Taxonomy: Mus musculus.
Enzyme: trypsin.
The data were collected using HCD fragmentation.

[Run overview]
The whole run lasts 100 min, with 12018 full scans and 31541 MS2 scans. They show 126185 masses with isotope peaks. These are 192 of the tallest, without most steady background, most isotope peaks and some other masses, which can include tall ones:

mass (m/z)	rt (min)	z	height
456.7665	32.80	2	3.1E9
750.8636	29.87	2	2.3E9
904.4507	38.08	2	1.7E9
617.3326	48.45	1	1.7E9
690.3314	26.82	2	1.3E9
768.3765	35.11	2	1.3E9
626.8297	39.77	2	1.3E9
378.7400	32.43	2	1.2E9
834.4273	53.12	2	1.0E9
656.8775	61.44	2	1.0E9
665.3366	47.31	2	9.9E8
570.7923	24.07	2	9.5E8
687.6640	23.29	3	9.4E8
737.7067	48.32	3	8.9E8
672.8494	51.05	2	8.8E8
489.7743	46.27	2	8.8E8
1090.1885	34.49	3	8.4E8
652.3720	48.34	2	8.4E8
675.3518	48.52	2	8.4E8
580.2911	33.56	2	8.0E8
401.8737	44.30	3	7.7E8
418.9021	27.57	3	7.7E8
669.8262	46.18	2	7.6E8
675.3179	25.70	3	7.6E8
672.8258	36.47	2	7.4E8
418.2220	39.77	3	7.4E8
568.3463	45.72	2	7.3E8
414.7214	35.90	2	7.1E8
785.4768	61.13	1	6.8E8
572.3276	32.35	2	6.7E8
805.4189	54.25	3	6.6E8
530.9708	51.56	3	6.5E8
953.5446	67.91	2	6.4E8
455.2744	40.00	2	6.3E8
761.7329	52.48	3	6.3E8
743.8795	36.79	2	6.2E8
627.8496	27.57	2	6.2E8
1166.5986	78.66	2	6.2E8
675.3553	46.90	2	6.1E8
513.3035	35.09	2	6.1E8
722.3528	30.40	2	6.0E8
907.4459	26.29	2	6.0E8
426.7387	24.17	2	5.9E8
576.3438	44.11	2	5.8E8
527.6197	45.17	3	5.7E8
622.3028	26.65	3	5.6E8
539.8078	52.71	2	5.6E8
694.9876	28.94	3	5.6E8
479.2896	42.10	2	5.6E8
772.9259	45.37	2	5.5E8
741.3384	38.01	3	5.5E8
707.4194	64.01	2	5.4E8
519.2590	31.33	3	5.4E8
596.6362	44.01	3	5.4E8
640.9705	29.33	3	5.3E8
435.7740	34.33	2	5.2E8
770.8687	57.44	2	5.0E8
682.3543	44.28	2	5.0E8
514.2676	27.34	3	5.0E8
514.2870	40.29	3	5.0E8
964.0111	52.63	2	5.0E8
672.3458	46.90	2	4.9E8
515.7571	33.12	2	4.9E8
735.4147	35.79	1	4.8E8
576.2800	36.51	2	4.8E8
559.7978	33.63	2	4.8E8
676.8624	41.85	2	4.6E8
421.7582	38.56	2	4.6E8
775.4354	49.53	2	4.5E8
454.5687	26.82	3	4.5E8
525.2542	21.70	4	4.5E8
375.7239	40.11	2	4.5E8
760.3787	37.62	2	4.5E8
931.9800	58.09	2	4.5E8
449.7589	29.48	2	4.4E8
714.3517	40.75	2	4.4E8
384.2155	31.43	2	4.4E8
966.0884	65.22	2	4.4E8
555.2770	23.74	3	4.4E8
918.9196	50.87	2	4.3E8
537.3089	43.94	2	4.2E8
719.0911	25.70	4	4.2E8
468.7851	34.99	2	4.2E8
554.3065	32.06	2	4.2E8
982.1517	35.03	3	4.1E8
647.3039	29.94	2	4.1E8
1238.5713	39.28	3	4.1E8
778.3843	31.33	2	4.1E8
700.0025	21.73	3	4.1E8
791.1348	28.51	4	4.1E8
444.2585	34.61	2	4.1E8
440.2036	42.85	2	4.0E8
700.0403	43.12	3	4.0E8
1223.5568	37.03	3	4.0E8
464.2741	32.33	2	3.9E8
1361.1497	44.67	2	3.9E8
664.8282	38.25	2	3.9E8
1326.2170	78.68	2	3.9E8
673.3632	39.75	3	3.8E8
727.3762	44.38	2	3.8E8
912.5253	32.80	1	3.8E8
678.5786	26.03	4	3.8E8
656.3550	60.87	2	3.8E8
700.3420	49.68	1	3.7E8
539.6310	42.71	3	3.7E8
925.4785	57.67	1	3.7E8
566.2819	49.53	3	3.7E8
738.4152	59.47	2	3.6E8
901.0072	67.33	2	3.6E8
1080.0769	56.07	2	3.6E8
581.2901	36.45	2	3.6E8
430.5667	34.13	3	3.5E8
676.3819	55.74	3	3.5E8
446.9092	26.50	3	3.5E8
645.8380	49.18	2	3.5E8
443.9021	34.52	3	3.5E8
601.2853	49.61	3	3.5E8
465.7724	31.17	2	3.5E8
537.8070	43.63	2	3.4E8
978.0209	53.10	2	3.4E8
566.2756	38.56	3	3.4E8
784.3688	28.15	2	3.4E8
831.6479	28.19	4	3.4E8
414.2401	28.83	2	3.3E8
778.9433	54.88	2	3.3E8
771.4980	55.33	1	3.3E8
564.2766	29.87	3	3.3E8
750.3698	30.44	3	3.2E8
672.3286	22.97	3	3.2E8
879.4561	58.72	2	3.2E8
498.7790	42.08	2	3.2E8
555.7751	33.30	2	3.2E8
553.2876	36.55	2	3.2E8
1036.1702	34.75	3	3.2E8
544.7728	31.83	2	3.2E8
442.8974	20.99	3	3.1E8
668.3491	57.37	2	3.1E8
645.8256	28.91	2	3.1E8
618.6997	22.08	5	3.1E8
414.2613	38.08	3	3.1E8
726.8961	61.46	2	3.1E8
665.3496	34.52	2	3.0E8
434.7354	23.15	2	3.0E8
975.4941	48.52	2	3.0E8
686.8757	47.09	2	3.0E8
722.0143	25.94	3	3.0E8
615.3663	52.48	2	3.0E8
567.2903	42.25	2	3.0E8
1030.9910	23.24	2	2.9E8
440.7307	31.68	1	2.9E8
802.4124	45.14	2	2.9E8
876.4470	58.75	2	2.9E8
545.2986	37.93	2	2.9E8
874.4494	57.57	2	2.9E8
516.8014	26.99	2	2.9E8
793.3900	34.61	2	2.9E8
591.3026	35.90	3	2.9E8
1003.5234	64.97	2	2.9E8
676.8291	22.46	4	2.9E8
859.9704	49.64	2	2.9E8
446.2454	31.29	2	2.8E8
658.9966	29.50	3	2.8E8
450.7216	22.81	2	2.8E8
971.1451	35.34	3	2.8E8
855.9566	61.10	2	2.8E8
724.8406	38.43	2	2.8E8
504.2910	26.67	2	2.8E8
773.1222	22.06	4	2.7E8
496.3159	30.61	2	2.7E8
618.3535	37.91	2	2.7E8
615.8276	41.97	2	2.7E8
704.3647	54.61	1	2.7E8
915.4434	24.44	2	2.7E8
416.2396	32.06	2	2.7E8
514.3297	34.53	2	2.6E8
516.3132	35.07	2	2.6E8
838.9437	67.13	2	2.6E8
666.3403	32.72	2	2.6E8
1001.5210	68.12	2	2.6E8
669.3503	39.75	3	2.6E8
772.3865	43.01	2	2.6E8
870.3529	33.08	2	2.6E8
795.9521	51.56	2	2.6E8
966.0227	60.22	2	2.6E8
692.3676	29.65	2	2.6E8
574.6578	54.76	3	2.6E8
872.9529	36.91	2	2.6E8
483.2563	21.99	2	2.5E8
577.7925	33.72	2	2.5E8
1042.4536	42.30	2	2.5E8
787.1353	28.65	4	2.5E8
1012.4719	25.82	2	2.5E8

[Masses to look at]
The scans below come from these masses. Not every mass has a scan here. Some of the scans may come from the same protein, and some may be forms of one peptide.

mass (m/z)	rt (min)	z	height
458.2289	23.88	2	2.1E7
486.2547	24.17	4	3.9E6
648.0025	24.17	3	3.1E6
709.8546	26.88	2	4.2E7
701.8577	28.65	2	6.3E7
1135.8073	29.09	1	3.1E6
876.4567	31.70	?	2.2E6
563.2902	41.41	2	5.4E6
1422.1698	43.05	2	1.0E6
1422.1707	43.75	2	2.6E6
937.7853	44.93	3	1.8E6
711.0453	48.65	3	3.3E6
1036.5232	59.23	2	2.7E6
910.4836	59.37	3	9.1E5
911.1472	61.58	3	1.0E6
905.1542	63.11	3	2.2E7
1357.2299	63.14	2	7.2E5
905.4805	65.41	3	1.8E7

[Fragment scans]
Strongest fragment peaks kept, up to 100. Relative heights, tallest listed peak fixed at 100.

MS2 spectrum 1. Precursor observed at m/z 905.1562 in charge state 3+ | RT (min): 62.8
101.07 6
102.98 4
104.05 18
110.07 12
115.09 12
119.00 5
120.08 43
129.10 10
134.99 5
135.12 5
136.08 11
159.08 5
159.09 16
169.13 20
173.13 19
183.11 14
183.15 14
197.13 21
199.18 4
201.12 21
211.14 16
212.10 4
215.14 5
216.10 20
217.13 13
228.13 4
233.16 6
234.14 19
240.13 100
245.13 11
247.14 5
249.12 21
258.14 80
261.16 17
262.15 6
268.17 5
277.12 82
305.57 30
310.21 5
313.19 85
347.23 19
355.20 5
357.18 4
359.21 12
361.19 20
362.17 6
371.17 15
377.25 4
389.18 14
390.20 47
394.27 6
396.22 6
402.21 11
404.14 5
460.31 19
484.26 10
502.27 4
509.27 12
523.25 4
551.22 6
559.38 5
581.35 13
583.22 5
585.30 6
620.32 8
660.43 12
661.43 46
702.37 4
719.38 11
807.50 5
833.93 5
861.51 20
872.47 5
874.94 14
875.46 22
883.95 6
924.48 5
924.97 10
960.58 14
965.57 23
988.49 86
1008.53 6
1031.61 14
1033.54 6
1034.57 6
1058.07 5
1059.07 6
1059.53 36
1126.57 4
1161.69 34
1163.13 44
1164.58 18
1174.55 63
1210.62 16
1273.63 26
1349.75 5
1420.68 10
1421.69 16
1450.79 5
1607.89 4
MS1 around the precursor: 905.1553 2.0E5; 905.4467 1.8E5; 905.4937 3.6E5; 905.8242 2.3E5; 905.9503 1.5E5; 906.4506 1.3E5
First choice: LSGMPLVSANHGVTGMPVSAFTVILSK 0.99
Source protein: Collagen alpha-1(X) chain (Col10a1, Q05306)
Fragment matches:
imm(M)	104.05
imm(H)	110.07
imm(F)	120.08
y1-H2O	129.10
a2	173.13
b2-H2O	183.11
b2	201.12
y2	234.14
b3-H2O	240.13
b3	258.14
int PLV	310.21
y3	347.23
int PVSA	355.20
a4	361.19
b4-H2O	371.17
b4	389.18
y4	460.31
int PVSAF	502.27
y5	559.38
y11++	581.35
y6	660.43
y7	807.50
y8-NH3	861.51
y17++	872.47
b18++	874.94
y9	965.57
y20++	1008.53
y21++	1058.07
y11	1161.69
y23++	1163.13
b12	1164.58
y13	1349.75
y14	1450.79

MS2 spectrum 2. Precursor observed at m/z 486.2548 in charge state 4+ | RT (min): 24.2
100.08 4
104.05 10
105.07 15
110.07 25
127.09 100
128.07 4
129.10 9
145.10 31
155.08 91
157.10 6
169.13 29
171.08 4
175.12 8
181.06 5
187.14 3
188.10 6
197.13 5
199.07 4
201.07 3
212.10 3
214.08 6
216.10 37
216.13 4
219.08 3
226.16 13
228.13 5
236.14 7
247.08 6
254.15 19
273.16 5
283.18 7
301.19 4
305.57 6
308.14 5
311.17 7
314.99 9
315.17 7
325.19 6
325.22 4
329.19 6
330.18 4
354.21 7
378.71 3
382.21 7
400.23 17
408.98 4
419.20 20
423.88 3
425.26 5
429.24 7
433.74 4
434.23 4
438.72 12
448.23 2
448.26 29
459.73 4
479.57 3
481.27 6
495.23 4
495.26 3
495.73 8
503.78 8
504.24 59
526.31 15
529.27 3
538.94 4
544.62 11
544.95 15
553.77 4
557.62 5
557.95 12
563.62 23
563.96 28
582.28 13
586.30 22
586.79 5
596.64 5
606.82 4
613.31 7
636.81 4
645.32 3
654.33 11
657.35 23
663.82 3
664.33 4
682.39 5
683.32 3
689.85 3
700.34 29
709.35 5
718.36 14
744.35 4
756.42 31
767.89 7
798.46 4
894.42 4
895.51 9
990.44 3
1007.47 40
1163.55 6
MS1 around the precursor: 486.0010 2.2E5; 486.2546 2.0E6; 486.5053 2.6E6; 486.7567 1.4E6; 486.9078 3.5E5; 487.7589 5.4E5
First choice: no reliable match

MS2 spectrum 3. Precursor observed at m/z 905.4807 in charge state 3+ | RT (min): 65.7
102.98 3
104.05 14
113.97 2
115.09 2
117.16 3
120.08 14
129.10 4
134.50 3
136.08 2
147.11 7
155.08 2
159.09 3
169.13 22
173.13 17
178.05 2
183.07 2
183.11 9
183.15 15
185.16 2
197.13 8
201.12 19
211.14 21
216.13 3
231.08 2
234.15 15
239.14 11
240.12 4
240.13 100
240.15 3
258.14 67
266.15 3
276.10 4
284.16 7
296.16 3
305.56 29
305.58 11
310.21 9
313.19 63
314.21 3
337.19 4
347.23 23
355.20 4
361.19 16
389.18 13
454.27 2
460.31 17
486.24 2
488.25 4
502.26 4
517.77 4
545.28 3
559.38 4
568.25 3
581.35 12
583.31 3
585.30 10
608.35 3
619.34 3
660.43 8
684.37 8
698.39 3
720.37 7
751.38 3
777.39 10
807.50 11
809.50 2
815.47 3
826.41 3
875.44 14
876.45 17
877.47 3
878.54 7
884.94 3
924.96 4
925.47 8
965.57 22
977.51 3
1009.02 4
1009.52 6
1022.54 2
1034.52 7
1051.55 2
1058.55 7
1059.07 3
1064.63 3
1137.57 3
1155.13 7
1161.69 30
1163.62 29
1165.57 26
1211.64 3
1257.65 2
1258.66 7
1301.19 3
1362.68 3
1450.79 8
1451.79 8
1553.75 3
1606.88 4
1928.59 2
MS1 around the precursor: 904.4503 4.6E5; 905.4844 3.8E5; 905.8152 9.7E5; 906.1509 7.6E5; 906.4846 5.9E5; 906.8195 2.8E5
Relative to scan 1, the neutral mass is about 0.97 Da heavier. The peaks in common include scan 1's y4, y5, y6, y7, y9, y11, y11++ and y14. Shifted by that mass, divided by the ion's charge: scan 1's b12 to 1165.57, b18++ to 875.44, y20++ to 1009.02, y21++ to 1058.55, y23++ to 1163.62.
First choice: LSGMPLVSAN(+0.98)HGVTGMPVSAFTVILSK 0.90
Source protein: Collagen alpha-1(X) chain (Col10a1, Q05306)
Fragment matches:
imm(M)	104.05
imm(F)	120.08
y1-H2O	129.10
y1	147.11
int PV-CO	169.13
a2	173.13
b2-H2O	183.11
int PL-CO	183.15
int PV	197.13
b2	201.12
int PL	211.14
y2-H2O	216.13
y2	234.15
b3-H2O	240.13
b3	258.14
int PVS-H2O	266.15
int SGM	276.10
int PVS	284.16
int PLV	310.21
int TVI	314.21
y3	347.23
int PVSA	355.20
a4	361.19
b4	389.18
y4	460.31
b5	486.24
int PVSAF	502.26
y5	559.38
y11++	581.35
int PLVSAN(+0.98)	583.31
y6	660.43
b7	698.39
b16++	777.39
y7	807.50
b18++	875.44
y8	878.54
y9	965.57
y20++	1009.02
y20++ iso1	1009.52
y21++	1058.55
y21++ iso1	1059.07
y10	1064.63
a12	1137.57
y23-NH3++	1155.13
y11	1161.69
y23++	1163.62
b12	1165.57
y25++	1257.65
y26++	1301.19
y14	1450.79
y14 iso1	1451.79
b16	1553.75
y16	1606.88

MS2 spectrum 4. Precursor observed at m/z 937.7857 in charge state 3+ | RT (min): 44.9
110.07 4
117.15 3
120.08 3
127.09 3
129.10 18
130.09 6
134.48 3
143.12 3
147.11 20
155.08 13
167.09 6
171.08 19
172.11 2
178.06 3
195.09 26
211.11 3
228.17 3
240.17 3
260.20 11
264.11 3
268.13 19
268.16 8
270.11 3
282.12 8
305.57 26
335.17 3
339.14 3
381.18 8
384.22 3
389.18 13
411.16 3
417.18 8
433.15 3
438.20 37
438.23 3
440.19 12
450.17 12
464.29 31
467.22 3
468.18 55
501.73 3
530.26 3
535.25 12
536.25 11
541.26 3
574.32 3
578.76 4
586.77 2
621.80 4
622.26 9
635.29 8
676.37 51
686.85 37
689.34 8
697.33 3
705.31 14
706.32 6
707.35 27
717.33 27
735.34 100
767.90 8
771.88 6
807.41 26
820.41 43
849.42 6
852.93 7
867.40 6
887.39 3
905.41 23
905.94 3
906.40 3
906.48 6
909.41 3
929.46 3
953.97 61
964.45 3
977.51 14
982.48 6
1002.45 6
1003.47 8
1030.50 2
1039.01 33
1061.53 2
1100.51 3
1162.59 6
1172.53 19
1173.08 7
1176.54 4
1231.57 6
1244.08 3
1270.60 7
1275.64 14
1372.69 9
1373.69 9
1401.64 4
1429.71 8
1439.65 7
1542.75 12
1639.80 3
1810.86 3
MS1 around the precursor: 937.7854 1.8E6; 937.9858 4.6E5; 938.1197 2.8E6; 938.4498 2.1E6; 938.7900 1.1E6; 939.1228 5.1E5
First choice: GHSGEPGLP(+15.99)GPP(+15.99)GPP(+15.99)GPP(+15.99)GQAVMPDGFIK 0.75
Source protein: Collagen alpha-1(X) chain (Col10a1, Q05306), if the peptide is right
Fragment matches:
imm(H)	110.07
imm(F)	120.08
int PG-CO	127.09
y1-H2O	129.10
y1-NH3	130.09
y1	147.11
int PG	155.08
a2	167.09
int P(+15.99)G	171.08
b2	195.09
int PP(+15.99)	211.11
y2	260.20
b3-H2O	264.11
int P(+15.99)GP	268.13
int PGL	268.16
int PDG	270.11
b3	282.12
b4	339.14
int P(+15.99)GPP(+15.99)	381.18
int HSGE	411.16
int PDGF	417.18
int P(+15.99)GPP(+15.99)G	438.20
int PGLP(+15.99)G	438.23
a5	440.19
b5-H2O	450.17
y4	464.29
int PP(+15.99)GQA	467.22
b5	468.18
b11++	501.73
int PDGFI	530.26
int P(+15.99)GPP(+15.99)GP	535.25
b13++	586.77
b7	622.26
b14++	635.29
y6	676.37
y13++	686.85
a8	707.35
b8-H2O	717.33
b8	735.34
y15++	771.88
y7	807.41
y16++	820.41
b10-H2O	887.39
b10	905.41
y8	906.48
b20-NH3++	909.41
y19++	953.97
y9	977.51
y20++	982.48
y21-NH3++	1030.50
y21++	1039.01
y11	1162.59
b13	1172.53
y12	1275.64
y13	1372.69
y13 iso1	1373.69
y14	1429.71
b16	1439.65
y15	1542.75
y16	1639.80

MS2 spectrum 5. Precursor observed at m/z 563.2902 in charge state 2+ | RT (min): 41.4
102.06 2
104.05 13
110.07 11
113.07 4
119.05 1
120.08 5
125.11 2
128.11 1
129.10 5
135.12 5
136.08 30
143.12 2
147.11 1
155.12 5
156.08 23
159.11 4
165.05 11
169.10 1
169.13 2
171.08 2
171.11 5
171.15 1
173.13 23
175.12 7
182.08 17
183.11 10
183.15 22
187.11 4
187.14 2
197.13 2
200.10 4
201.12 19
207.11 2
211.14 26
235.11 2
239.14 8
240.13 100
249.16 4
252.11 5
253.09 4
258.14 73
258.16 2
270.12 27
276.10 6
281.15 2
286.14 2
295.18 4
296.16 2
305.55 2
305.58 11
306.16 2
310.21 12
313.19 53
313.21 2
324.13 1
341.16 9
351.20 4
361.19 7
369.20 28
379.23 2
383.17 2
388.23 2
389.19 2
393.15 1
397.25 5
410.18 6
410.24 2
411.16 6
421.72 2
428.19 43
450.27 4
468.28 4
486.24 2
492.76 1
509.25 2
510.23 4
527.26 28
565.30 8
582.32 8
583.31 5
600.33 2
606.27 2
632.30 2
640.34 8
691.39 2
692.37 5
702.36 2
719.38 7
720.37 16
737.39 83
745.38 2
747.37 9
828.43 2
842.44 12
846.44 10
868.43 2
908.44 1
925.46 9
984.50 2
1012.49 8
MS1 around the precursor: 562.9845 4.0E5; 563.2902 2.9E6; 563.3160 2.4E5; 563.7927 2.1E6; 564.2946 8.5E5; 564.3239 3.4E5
Compared with scan 1, the neutral mass is about 1587.88 Da lighter. Shared peaks include that scan's b2, b3 and b4. Moved by the same mass, divided by the ion's charge: scan 1's y23++ to 369.20 (y7++ here).
First choice: LSGMPLVSANH 0.99
Source protein: Collagen alpha-1(X) chain (Col10a1, Q05306)
Fragment matches:
imm(M)	104.05
imm(H)	110.07
y1	156.08
int VS-CO	159.11
int VS-H2O	169.10
a2	173.13
b2-H2O	183.11
int PL-CO	183.15
int VS	187.11
b2	201.12
int PL	211.14
b3-H2O	240.13
y2-H2O	252.11
y2-NH3	253.09
b3	258.14
y2	270.12
int SGM	276.10
int PLV	310.21
y3-NH3	324.13
y3	341.16
a4	361.19
y7++	369.20
b4	389.19
int PLVS	397.25
y4-H2O	410.18
y4-NH3	411.16
y4	428.19
int PLVSA	468.28
b5	486.24
y5-H2O	509.25
y5-NH3	510.23
y5	527.26
int PLVSAN	582.32
y6	640.34
y7-H2O	719.38
y7-NH3	720.37
y7	737.39
y8	868.43
y9	925.46
y10	1012.49

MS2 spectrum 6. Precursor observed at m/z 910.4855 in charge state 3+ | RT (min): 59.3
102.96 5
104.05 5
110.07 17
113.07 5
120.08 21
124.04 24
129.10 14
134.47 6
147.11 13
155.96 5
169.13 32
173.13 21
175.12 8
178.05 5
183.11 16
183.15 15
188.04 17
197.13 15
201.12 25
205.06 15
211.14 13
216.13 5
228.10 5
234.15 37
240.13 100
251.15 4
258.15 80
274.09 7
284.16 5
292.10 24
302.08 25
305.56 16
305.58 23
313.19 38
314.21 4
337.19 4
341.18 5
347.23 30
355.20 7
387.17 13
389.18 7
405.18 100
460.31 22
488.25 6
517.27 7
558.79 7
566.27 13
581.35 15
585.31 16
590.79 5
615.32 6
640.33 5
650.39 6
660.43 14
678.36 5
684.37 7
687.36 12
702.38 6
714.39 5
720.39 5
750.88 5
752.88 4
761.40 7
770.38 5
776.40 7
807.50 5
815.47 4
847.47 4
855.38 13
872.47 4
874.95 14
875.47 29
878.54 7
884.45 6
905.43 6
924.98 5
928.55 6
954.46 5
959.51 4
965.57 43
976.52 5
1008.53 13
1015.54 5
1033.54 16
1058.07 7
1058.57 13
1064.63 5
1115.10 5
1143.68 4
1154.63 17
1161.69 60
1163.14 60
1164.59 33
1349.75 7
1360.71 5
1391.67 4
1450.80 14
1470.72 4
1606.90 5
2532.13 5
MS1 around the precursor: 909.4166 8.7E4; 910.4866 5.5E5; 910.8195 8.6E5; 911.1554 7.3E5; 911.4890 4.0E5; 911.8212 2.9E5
Relative to scan 1, this peptide measures about 15.99 Da heavier. Shared peaks include scan 1's y9, y11, y11++, y13, y14, y20++, y21++ and y23++. Moved by the same mass: that scan's b4 to 405.18.
First choice: LSGM(+15.99)PLVSANHGVTGMPVSAFTVILSK 0.99
Source protein: Collagen alpha-1(X) chain (Col10a1, Q05306)
Fragment matches:
imm(M)	104.05
imm(H)	110.07
imm(F)	120.08
y1-H2O	129.10
y1	147.11
int PV-CO	169.13
a2	173.13
b2-H2O	183.11
int PL-CO	183.15
int PV	197.13
b2	201.12
int GM(+15.99)	205.06
int PL	211.14
y2-H2O	216.13
y2	234.15
b3-H2O	240.13
b3	258.15
int SGM(+15.99)-H2O	274.09
int PVS	284.16
int SGM(+15.99)	292.10
int TVI	314.21
b4-CH4SO	341.18
y3	347.23
int PVSA	355.20
b4-H2O	387.17
int VTGM	389.18
b4	405.18
y4	460.31
y11++	581.35
b12++	590.79
b6	615.32
b13++	640.33
b7-CH4SO	650.39
y6	660.43
b7	714.39
y7	807.50
y8	878.54
y9	965.57
y20++	1008.53
y21++	1058.07
y21++ iso1	1058.57
y10	1064.63
y11-H2O	1143.68
y23-NH3++	1154.63
y11	1161.69
y23++	1163.14
y13	1349.75
y14	1450.80
y16	1606.90

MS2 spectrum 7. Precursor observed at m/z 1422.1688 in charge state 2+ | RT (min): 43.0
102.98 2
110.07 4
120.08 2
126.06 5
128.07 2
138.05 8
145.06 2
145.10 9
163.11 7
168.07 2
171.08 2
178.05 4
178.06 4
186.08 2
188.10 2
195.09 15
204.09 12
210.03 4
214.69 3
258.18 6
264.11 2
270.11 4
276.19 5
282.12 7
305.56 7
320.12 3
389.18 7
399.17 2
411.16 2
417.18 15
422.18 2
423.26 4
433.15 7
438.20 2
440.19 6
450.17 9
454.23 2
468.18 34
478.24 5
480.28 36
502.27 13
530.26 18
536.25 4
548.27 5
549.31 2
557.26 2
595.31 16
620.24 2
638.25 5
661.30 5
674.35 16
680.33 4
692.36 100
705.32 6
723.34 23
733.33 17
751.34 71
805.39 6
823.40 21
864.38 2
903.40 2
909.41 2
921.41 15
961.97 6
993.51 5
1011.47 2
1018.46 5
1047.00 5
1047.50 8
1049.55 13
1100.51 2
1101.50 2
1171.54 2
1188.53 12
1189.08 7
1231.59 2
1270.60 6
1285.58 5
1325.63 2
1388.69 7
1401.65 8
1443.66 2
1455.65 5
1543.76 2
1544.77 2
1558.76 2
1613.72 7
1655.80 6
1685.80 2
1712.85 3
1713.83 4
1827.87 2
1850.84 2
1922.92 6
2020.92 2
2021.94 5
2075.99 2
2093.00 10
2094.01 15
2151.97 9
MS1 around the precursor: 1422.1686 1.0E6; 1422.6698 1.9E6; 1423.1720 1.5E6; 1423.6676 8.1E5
First choice: unassigned

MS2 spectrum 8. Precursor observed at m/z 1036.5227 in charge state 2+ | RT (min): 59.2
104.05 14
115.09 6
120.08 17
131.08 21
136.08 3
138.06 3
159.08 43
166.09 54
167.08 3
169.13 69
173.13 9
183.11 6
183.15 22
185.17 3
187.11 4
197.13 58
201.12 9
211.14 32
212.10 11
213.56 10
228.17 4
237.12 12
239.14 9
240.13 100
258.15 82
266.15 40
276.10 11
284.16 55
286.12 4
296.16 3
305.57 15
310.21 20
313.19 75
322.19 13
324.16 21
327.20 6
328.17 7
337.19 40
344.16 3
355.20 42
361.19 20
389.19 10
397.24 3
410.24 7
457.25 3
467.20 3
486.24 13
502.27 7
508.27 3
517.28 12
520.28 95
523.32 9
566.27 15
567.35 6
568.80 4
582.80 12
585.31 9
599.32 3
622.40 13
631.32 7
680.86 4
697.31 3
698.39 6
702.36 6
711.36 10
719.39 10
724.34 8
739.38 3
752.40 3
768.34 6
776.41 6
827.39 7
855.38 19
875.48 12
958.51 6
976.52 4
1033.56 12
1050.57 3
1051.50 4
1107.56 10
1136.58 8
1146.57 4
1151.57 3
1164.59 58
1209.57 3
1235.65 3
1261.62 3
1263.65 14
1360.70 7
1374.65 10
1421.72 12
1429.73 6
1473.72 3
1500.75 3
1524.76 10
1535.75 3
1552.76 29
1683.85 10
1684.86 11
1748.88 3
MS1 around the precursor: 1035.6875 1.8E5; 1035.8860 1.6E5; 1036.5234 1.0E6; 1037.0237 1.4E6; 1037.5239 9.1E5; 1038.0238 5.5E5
Relative to scan 1, the neutral mass is about 641.42 Da lighter. Recurring here: that scan's b2, b3, b4 and b12. Shifted by that mass: scan 1's y7 to 166.09 (y1 here), y9 to 324.16 (y3 here), y11 to 520.28 (y5 here).
First choice: LSGMPLVSANHGVTGMPVSAF 0.99
Source protein: Collagen alpha-1(X) chain (Col10a1, Q05306)
Fragment matches:
imm(M)	104.05
imm(F)	120.08
int SA-CO	131.08
int SA	159.08
y1	166.09
int PV-CO	169.13
a2	173.13
b2-H2O	183.11
int PL-CO	183.15
int VS	187.11
int PV	197.13
b2	201.12
int PL	211.14
y2	237.12
b3-H2O	240.13
b3	258.15
int PVS-H2O	266.15
int SGM	276.10
int PVS	284.16
int GMP	286.12
int PLV	310.21
y3	324.16
int MPV	328.17
int PVSA	355.20
a4	361.19
b4	389.19
int PLVS	397.24
b5	486.24
y5-H2O	502.27
y5	520.28
b12++	582.80
b6	599.32
b7	698.39
b15-H2O++	702.36
b15++	711.36
b11	1107.56
a12	1136.58
b12-H2O	1146.57
b12	1164.59
a13	1235.65
b13	1263.65
y14	1374.65
b15	1421.72
y15	1473.72
a16	1524.76
b16-NH3	1535.75
b16	1552.76
y17	1683.85
y17 iso1	1684.86
b18	1748.88

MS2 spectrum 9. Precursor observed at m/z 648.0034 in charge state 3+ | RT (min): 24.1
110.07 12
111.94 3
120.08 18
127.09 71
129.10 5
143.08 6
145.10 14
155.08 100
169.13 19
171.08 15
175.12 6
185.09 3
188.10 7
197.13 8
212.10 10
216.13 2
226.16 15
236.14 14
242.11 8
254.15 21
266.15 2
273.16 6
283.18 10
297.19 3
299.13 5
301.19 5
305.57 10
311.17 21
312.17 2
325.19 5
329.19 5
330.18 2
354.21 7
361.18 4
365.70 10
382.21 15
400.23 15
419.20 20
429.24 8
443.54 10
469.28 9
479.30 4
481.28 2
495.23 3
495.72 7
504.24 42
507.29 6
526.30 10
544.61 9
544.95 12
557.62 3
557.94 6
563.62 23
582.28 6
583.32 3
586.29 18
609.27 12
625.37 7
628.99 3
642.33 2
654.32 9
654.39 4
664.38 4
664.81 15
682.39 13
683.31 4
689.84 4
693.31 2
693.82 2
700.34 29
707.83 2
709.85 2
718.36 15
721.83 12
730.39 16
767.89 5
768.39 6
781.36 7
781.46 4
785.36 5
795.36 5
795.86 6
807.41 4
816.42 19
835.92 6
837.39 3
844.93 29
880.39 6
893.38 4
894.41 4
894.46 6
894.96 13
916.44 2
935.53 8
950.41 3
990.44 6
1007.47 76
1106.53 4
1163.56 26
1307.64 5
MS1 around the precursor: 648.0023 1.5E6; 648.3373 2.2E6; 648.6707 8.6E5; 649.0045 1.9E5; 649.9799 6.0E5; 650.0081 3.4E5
First choice: unknown

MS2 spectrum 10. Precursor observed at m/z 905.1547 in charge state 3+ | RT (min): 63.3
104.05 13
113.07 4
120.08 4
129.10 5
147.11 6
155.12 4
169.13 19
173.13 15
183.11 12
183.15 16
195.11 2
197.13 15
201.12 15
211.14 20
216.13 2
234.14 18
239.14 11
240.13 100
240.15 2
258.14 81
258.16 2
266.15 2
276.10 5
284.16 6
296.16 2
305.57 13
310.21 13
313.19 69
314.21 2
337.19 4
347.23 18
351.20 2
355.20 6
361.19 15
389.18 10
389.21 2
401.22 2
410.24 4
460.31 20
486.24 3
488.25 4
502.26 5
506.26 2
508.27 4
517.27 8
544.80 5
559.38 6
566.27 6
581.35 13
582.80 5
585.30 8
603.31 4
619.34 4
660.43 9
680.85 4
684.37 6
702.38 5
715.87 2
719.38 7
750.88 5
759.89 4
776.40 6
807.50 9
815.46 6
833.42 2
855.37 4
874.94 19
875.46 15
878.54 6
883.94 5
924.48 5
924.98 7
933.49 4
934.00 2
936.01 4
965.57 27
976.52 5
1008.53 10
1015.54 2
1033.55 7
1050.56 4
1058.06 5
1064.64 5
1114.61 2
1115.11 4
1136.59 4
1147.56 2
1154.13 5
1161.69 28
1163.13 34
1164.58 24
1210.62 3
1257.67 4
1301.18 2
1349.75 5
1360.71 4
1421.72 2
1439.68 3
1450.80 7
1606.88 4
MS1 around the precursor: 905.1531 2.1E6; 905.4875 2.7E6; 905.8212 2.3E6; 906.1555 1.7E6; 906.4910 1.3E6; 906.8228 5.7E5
The same precursor as scan 1 and at about the same time. Shared peaks include scan 1's y9, y11, y11++, y13, y14, y20++, y21++ and y23++.
First choice: LSGMPLVSANHGVTGMPVSAFTVILSK 0.99
Source protein: Collagen alpha-1(X) chain (Col10a1, Q05306)
Fragment matches:
imm(M)	104.05
imm(F)	120.08
y1-H2O	129.10
y1	147.11
int PV-CO	169.13
a2	173.13
b2-H2O	183.11
int PL-CO	183.15
int PV	197.13
b2	201.12
int PL	211.14
y2-H2O	216.13
y2	234.14
b3-H2O	240.13
b3	258.14
int PVS-H2O	266.15
int SGM	276.10
int PVS	284.16
int PLV	310.21
int TVI	314.21
y3	347.23
int PVSA	355.20
a4	361.19
b4	389.18
y4	460.31
b5	486.24
int PVSAF	502.26
y5	559.38
y11++	581.35
b12++	582.80
int PVSAFT	603.31
y6	660.43
y7	807.50
b18++	874.94
b18++ iso1	875.46
y8	878.54
y9	965.57
y20++	1008.53
y21++	1058.06
y10	1064.64
y22++	1114.61
y22++ iso1	1115.11
a12	1136.59
b12-NH3	1147.56
y23-H2O++	1154.13
y11	1161.69
y23++	1163.13
b12	1164.58
y13	1349.75
b15	1421.72
y14	1450.80
y16	1606.88

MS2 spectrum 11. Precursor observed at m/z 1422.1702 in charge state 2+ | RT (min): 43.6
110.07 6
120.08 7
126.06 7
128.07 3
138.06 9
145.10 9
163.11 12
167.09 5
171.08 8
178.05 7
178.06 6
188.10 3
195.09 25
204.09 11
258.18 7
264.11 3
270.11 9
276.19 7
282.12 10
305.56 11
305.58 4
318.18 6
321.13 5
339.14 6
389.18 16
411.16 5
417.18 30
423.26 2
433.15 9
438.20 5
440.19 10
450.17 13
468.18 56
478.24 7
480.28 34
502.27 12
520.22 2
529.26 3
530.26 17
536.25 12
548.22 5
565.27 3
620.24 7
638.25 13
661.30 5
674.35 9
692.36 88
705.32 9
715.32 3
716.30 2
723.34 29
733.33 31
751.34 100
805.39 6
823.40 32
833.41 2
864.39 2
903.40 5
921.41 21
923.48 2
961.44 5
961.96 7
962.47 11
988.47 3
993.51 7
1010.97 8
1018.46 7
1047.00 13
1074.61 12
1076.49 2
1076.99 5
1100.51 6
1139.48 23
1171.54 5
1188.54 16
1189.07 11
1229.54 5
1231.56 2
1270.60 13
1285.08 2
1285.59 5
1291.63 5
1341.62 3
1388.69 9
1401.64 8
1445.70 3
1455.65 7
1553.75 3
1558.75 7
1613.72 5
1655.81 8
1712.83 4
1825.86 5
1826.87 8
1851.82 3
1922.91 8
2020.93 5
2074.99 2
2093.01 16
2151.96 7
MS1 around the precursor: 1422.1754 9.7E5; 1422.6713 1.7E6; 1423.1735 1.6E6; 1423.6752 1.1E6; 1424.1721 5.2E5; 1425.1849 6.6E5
First choice: no confident match

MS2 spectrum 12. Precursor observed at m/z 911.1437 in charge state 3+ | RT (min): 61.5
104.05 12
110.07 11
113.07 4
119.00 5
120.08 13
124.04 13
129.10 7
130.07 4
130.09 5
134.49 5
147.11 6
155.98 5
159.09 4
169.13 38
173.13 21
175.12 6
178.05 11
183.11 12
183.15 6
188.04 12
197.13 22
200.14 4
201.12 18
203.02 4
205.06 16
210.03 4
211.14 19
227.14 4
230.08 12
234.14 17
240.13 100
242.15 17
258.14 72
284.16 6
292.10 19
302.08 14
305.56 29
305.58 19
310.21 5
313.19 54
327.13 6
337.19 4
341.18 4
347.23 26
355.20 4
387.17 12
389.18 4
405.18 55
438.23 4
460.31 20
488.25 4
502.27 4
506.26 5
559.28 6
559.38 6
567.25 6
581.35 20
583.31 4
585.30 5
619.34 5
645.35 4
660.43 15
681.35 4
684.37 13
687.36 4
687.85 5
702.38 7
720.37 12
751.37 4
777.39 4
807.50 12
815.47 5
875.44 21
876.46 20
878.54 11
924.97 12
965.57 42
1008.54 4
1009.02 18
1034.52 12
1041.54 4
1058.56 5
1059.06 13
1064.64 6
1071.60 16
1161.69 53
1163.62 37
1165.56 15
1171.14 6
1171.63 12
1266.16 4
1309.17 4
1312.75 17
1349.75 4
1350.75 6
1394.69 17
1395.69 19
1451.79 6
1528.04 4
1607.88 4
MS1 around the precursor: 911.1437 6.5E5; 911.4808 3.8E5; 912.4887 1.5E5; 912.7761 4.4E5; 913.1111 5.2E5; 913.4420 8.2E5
First choice: LSGM(+15.99)PLVSAN(+0.98)HGVTGMPVSAFTVILSK with an M+1 precursor 0.90
Source protein: Collagen alpha-1(X) chain (Col10a1, Q05306)
Fragment matches:
imm(M)	104.05
imm(H)	110.07
imm(F)	120.08
y1-H2O	129.10
y1-NH3	130.09
y1	147.11
int PV-CO	169.13
a2	173.13
b2-H2O	183.11
int PL-CO	183.15
int PV	197.13
b2	201.12
int GM(+15.99)	205.06
int PL	211.14
y2	234.14
b3-H2O	240.13
b3	258.14
int PVS	284.16
int SGM(+15.99)	292.10
int PLV	310.21
b4-CH4SO	341.18
y3	347.23
int PVSA	355.20
b4-H2O	387.17
int VTGM	389.18
b4	405.18
b5-CH4SO	438.23
y4	460.31
int PVSAF	502.27
y5	559.38
y11++	581.35
int PLVSAN(+0.98)	583.31
y6	660.43
y7	807.50
y8	878.54
y9	965.57
y20++	1009.02
y21++	1058.56
y21++ iso1	1059.06
y10	1064.64
y11	1161.69
y23++	1163.62
y26++	1309.17
y13	1349.75
y13 iso1	1350.75

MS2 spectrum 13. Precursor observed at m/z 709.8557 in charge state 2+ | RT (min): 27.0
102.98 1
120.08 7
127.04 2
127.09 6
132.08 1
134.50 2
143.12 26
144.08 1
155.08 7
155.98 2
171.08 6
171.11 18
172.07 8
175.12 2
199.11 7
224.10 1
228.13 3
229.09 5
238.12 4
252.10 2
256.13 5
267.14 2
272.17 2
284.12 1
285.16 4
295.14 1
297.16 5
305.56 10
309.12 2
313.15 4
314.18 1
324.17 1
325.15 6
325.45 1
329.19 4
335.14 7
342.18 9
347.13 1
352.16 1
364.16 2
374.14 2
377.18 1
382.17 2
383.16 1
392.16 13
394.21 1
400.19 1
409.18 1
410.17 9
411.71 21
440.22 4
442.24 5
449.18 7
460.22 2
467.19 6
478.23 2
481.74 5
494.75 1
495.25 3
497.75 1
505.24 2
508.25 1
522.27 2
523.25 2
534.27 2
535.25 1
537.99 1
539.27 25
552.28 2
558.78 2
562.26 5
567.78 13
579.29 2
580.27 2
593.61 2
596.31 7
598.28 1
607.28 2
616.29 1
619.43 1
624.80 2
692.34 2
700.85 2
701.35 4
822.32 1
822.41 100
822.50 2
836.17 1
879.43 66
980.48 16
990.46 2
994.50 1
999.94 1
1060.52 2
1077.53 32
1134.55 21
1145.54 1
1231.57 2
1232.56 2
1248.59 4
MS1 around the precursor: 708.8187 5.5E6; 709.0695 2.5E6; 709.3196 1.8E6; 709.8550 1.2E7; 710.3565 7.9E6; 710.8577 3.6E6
First choice: GLNGPTGP(+15.99)P(+15.99)GPP(+15.99)GPR 0.85
Source protein: Collagen alpha-1(X) chain (Col10a1, Q05306)
Fragment matches:
int GP-CO	127.09
a2	143.12
int NG-CO	144.08
int GP	155.08
int GP(+15.99)	171.08
b2	171.11
int NG	172.07
y1	175.12
int PT	199.11
int LN	228.13
int GPT-H2O	238.12
int GPT	256.13
b3-H2O	267.14
y2	272.17
int GP(+15.99)P(+15.99)	284.12
b3	285.16
int GPTG	313.15
a4	314.18
b4-H2O	324.17
b4-NH3	325.15
y3	329.19
b4	342.18
y8++	411.71
y9++	440.22
y4	442.24
y10-H2O++	481.74
b6-H2O	522.27
b6-NH3	523.25
int P(+15.99)GPP(+15.99)GP	535.25
y11++	539.27
y12-H2O++	558.78
y12++	567.78
b7-H2O	579.29
b7-NH3	580.27
y6	596.31
y13-NH3++	616.29
y13++	624.80
b8-H2O	692.34
parent-H2O++	700.85
parent-NH3++	701.35
y8	822.41
y9	879.43
y10	980.48
y11	1077.53
y12	1134.55
y13-NH3	1231.57
y13-NH3 iso1	1232.56
y13	1248.59

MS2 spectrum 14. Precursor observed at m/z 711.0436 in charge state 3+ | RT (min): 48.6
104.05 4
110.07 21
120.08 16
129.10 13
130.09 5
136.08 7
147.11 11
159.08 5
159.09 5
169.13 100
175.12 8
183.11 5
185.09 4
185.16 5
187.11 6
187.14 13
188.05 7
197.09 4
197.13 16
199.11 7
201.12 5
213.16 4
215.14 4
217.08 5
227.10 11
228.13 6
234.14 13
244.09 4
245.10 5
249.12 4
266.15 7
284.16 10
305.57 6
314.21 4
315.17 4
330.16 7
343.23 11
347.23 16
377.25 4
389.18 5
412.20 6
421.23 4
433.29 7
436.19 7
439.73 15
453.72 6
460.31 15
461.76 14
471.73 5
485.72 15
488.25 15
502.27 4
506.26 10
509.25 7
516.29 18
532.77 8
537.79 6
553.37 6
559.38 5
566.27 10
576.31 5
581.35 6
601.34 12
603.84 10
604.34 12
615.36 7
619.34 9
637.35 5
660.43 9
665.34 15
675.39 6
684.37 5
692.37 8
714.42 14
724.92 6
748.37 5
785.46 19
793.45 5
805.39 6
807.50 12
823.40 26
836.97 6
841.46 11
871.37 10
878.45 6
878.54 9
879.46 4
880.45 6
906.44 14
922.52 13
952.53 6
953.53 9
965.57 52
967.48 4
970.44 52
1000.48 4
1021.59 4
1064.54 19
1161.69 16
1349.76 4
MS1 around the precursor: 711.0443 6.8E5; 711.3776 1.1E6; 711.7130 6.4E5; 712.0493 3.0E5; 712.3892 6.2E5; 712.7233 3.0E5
Relative to scan 6, this peptide measures about 598.33 Da lighter. Recurring here: that scan's y3, y4, y6, y7, y8, y9, y11 and y11++.
First choice: VSANHGVTGM(+15.99)PVSAFTVILSK 0.99
Source protein: Collagen alpha-1(X) chain (Col10a1, Q05306)
Fragment matches:
imm(M)	104.05
imm(H)	110.07
imm(F)	120.08
y1-H2O	129.10
y1-NH3	130.09
y1	147.11
b2	187.11
y2	234.14
int PVS-H2O	266.15
int PVS	284.16
int TVI	314.21
int GVTG	315.17
y3	347.23
b9++	412.20
y4	460.31
b10++	485.72
int PVSAF	502.27
b5	509.25
y5	559.38
b6	566.27
y11++	581.35
a7	637.35
y6	660.43
b7	665.34
b8-H2O	748.37
b9-H2O	805.39
y7	807.50
b9	823.40
y8	878.54
b10-CH4SO	906.44
y9	965.57
b10	970.44
y11	1161.69

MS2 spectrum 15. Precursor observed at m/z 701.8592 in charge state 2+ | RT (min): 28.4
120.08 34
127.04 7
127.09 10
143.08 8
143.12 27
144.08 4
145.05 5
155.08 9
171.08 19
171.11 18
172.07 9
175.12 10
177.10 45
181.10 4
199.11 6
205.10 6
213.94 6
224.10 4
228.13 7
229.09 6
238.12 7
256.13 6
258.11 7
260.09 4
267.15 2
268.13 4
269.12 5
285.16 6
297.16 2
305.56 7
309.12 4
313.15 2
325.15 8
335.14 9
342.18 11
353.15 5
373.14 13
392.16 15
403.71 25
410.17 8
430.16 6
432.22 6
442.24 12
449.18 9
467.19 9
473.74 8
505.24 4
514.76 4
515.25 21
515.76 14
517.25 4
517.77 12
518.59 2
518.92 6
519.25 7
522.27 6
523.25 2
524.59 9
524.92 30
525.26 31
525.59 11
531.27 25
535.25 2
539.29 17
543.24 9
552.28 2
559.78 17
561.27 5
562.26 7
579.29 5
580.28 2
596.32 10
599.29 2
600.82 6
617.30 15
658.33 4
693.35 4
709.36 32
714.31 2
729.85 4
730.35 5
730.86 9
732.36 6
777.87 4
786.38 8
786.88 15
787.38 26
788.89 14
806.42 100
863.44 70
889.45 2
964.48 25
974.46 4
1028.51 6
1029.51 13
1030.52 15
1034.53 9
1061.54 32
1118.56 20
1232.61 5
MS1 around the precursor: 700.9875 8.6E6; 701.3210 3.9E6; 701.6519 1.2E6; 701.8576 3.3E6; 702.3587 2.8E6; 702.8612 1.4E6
Against scan 13, this peptide measures about 15.99 Da lighter. Shared peaks include scan 13's b2, b3, b4, y1, y4 and y6. Moved by the same mass, divided by the ion's charge: that scan's y8 to 806.42, y8++ to 403.71, y9 to 863.44, y9++ to 432.22, y10 to 964.48.
First choice: GLNGPTGPP(+15.99)GPP(+15.99)GPR 0.70
Source protein: Collagen alpha-1(X) chain (Col10a1, Q05306), if the peptide is right
Fragment matches:
int GP-CO	127.09
int P(+15.99)G-CO	143.08
a2	143.12
int NG-CO	144.08
int GP	155.08
int P(+15.99)G	171.08
b2	171.11
int NG	172.07
y1	175.12
int PT-H2O	181.10
int PT	199.11
int LN	228.13
int GPT-H2O	238.12
int GPT	256.13
b3-H2O	267.15
b3-NH3	268.13
int NGP	269.12
b3	285.16
int GPTG	313.15
b4-NH3	325.15
b4	342.18
y8++	403.71
y9++	432.22
y4	442.24
y10-H2O++	473.74
b6-H2O	522.27
b6-NH3	523.25
y11++	531.27
int PP(+15.99)GPP(+15.99)G	535.25
y5	539.29
y12++	559.78
b7-H2O	579.29
b7-NH3	580.28
y6	596.32
parent-NH3++	693.35
y7	709.36
y8	806.42
y9	863.44
y10	964.48
y11	1061.54
y12	1118.56
y13	1232.61

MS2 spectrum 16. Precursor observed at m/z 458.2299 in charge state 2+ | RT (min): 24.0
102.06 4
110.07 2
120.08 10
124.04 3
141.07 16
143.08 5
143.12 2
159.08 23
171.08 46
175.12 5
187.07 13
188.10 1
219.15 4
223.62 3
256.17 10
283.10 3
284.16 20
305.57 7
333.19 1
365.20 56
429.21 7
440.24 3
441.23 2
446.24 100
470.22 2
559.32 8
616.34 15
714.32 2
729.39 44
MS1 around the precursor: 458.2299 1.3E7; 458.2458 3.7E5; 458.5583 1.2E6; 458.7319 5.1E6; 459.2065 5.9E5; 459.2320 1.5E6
First choice: GEP(+15.99)GIP(+15.99)GTR 0.90
Source protein: Collagen alpha-1(X) chain (Col10a1, Q05306)
Fragment matches:
imm(E)	102.06
int P(+15.99)G-CO	143.08
a2	159.08
int P(+15.99)G	171.08
y1	175.12
b2	187.07
y4++	223.62
int P(+15.99)GI	284.16
y3	333.19
y7++	365.20
y4-NH3	429.21
y4	446.24
b5	470.22
y5	559.32
y6	616.34
y7	729.39

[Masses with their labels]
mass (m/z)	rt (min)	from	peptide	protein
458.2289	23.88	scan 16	GEP(+15.99)GIP(+15.99)GTR	Col10a1
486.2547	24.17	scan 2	not assigned	-
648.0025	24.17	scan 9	not assigned	-
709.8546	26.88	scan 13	GLNGPTGP(+15.99)P(+15.99)GPP(+15.99)GPR	Col10a1
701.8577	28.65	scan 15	GLNGPTGPP(+15.99)GPP(+15.99)GPR (uncertain)	Col10a1, if the peptide is right
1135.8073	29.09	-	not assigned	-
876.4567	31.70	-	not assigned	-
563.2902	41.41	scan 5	LSGMPLVSANH	Col10a1
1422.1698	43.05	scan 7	not assigned	-
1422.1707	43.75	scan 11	not assigned	-
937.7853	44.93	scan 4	GHSGEPGLP(+15.99)GPP(+15.99)GPP(+15.99)GPP(+15.99)GQAVMPDGFIK (uncertain)	Col10a1, if the peptide is right
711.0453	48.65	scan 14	VSANHGVTGM(+15.99)PVSAFTVILSK	Col10a1
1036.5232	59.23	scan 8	LSGMPLVSANHGVTGMPVSAF	Col10a1
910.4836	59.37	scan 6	LSGM(+15.99)PLVSANHGVTGMPVSAFTVILSK	Col10a1
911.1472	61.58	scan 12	LSGM(+15.99)PLVSAN(+0.98)HGVTGMPVSAFTVILSK with an M+1 precursor	Col10a1
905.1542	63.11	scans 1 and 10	LSGMPLVSANHGVTGMPVSAFTVILSK	Col10a1
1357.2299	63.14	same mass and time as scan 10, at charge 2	LSGMPLVSANHGVTGMPVSAFTVILSK	Col10a1
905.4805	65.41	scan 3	LSGMPLVSAN(+0.98)HGVTGMPVSAFTVILSK	Col10a1

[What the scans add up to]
- Scans 1, 3, 5, 6, 8, 10, 12, 13, 14 and 16: 6 peptides of Collagen alpha-1(X) chain (Col10a1, Q05306). These scans cover residues 443-451, 484-498 and 534-560 of its 680 residues. Scans 4 and 15 may belong here too.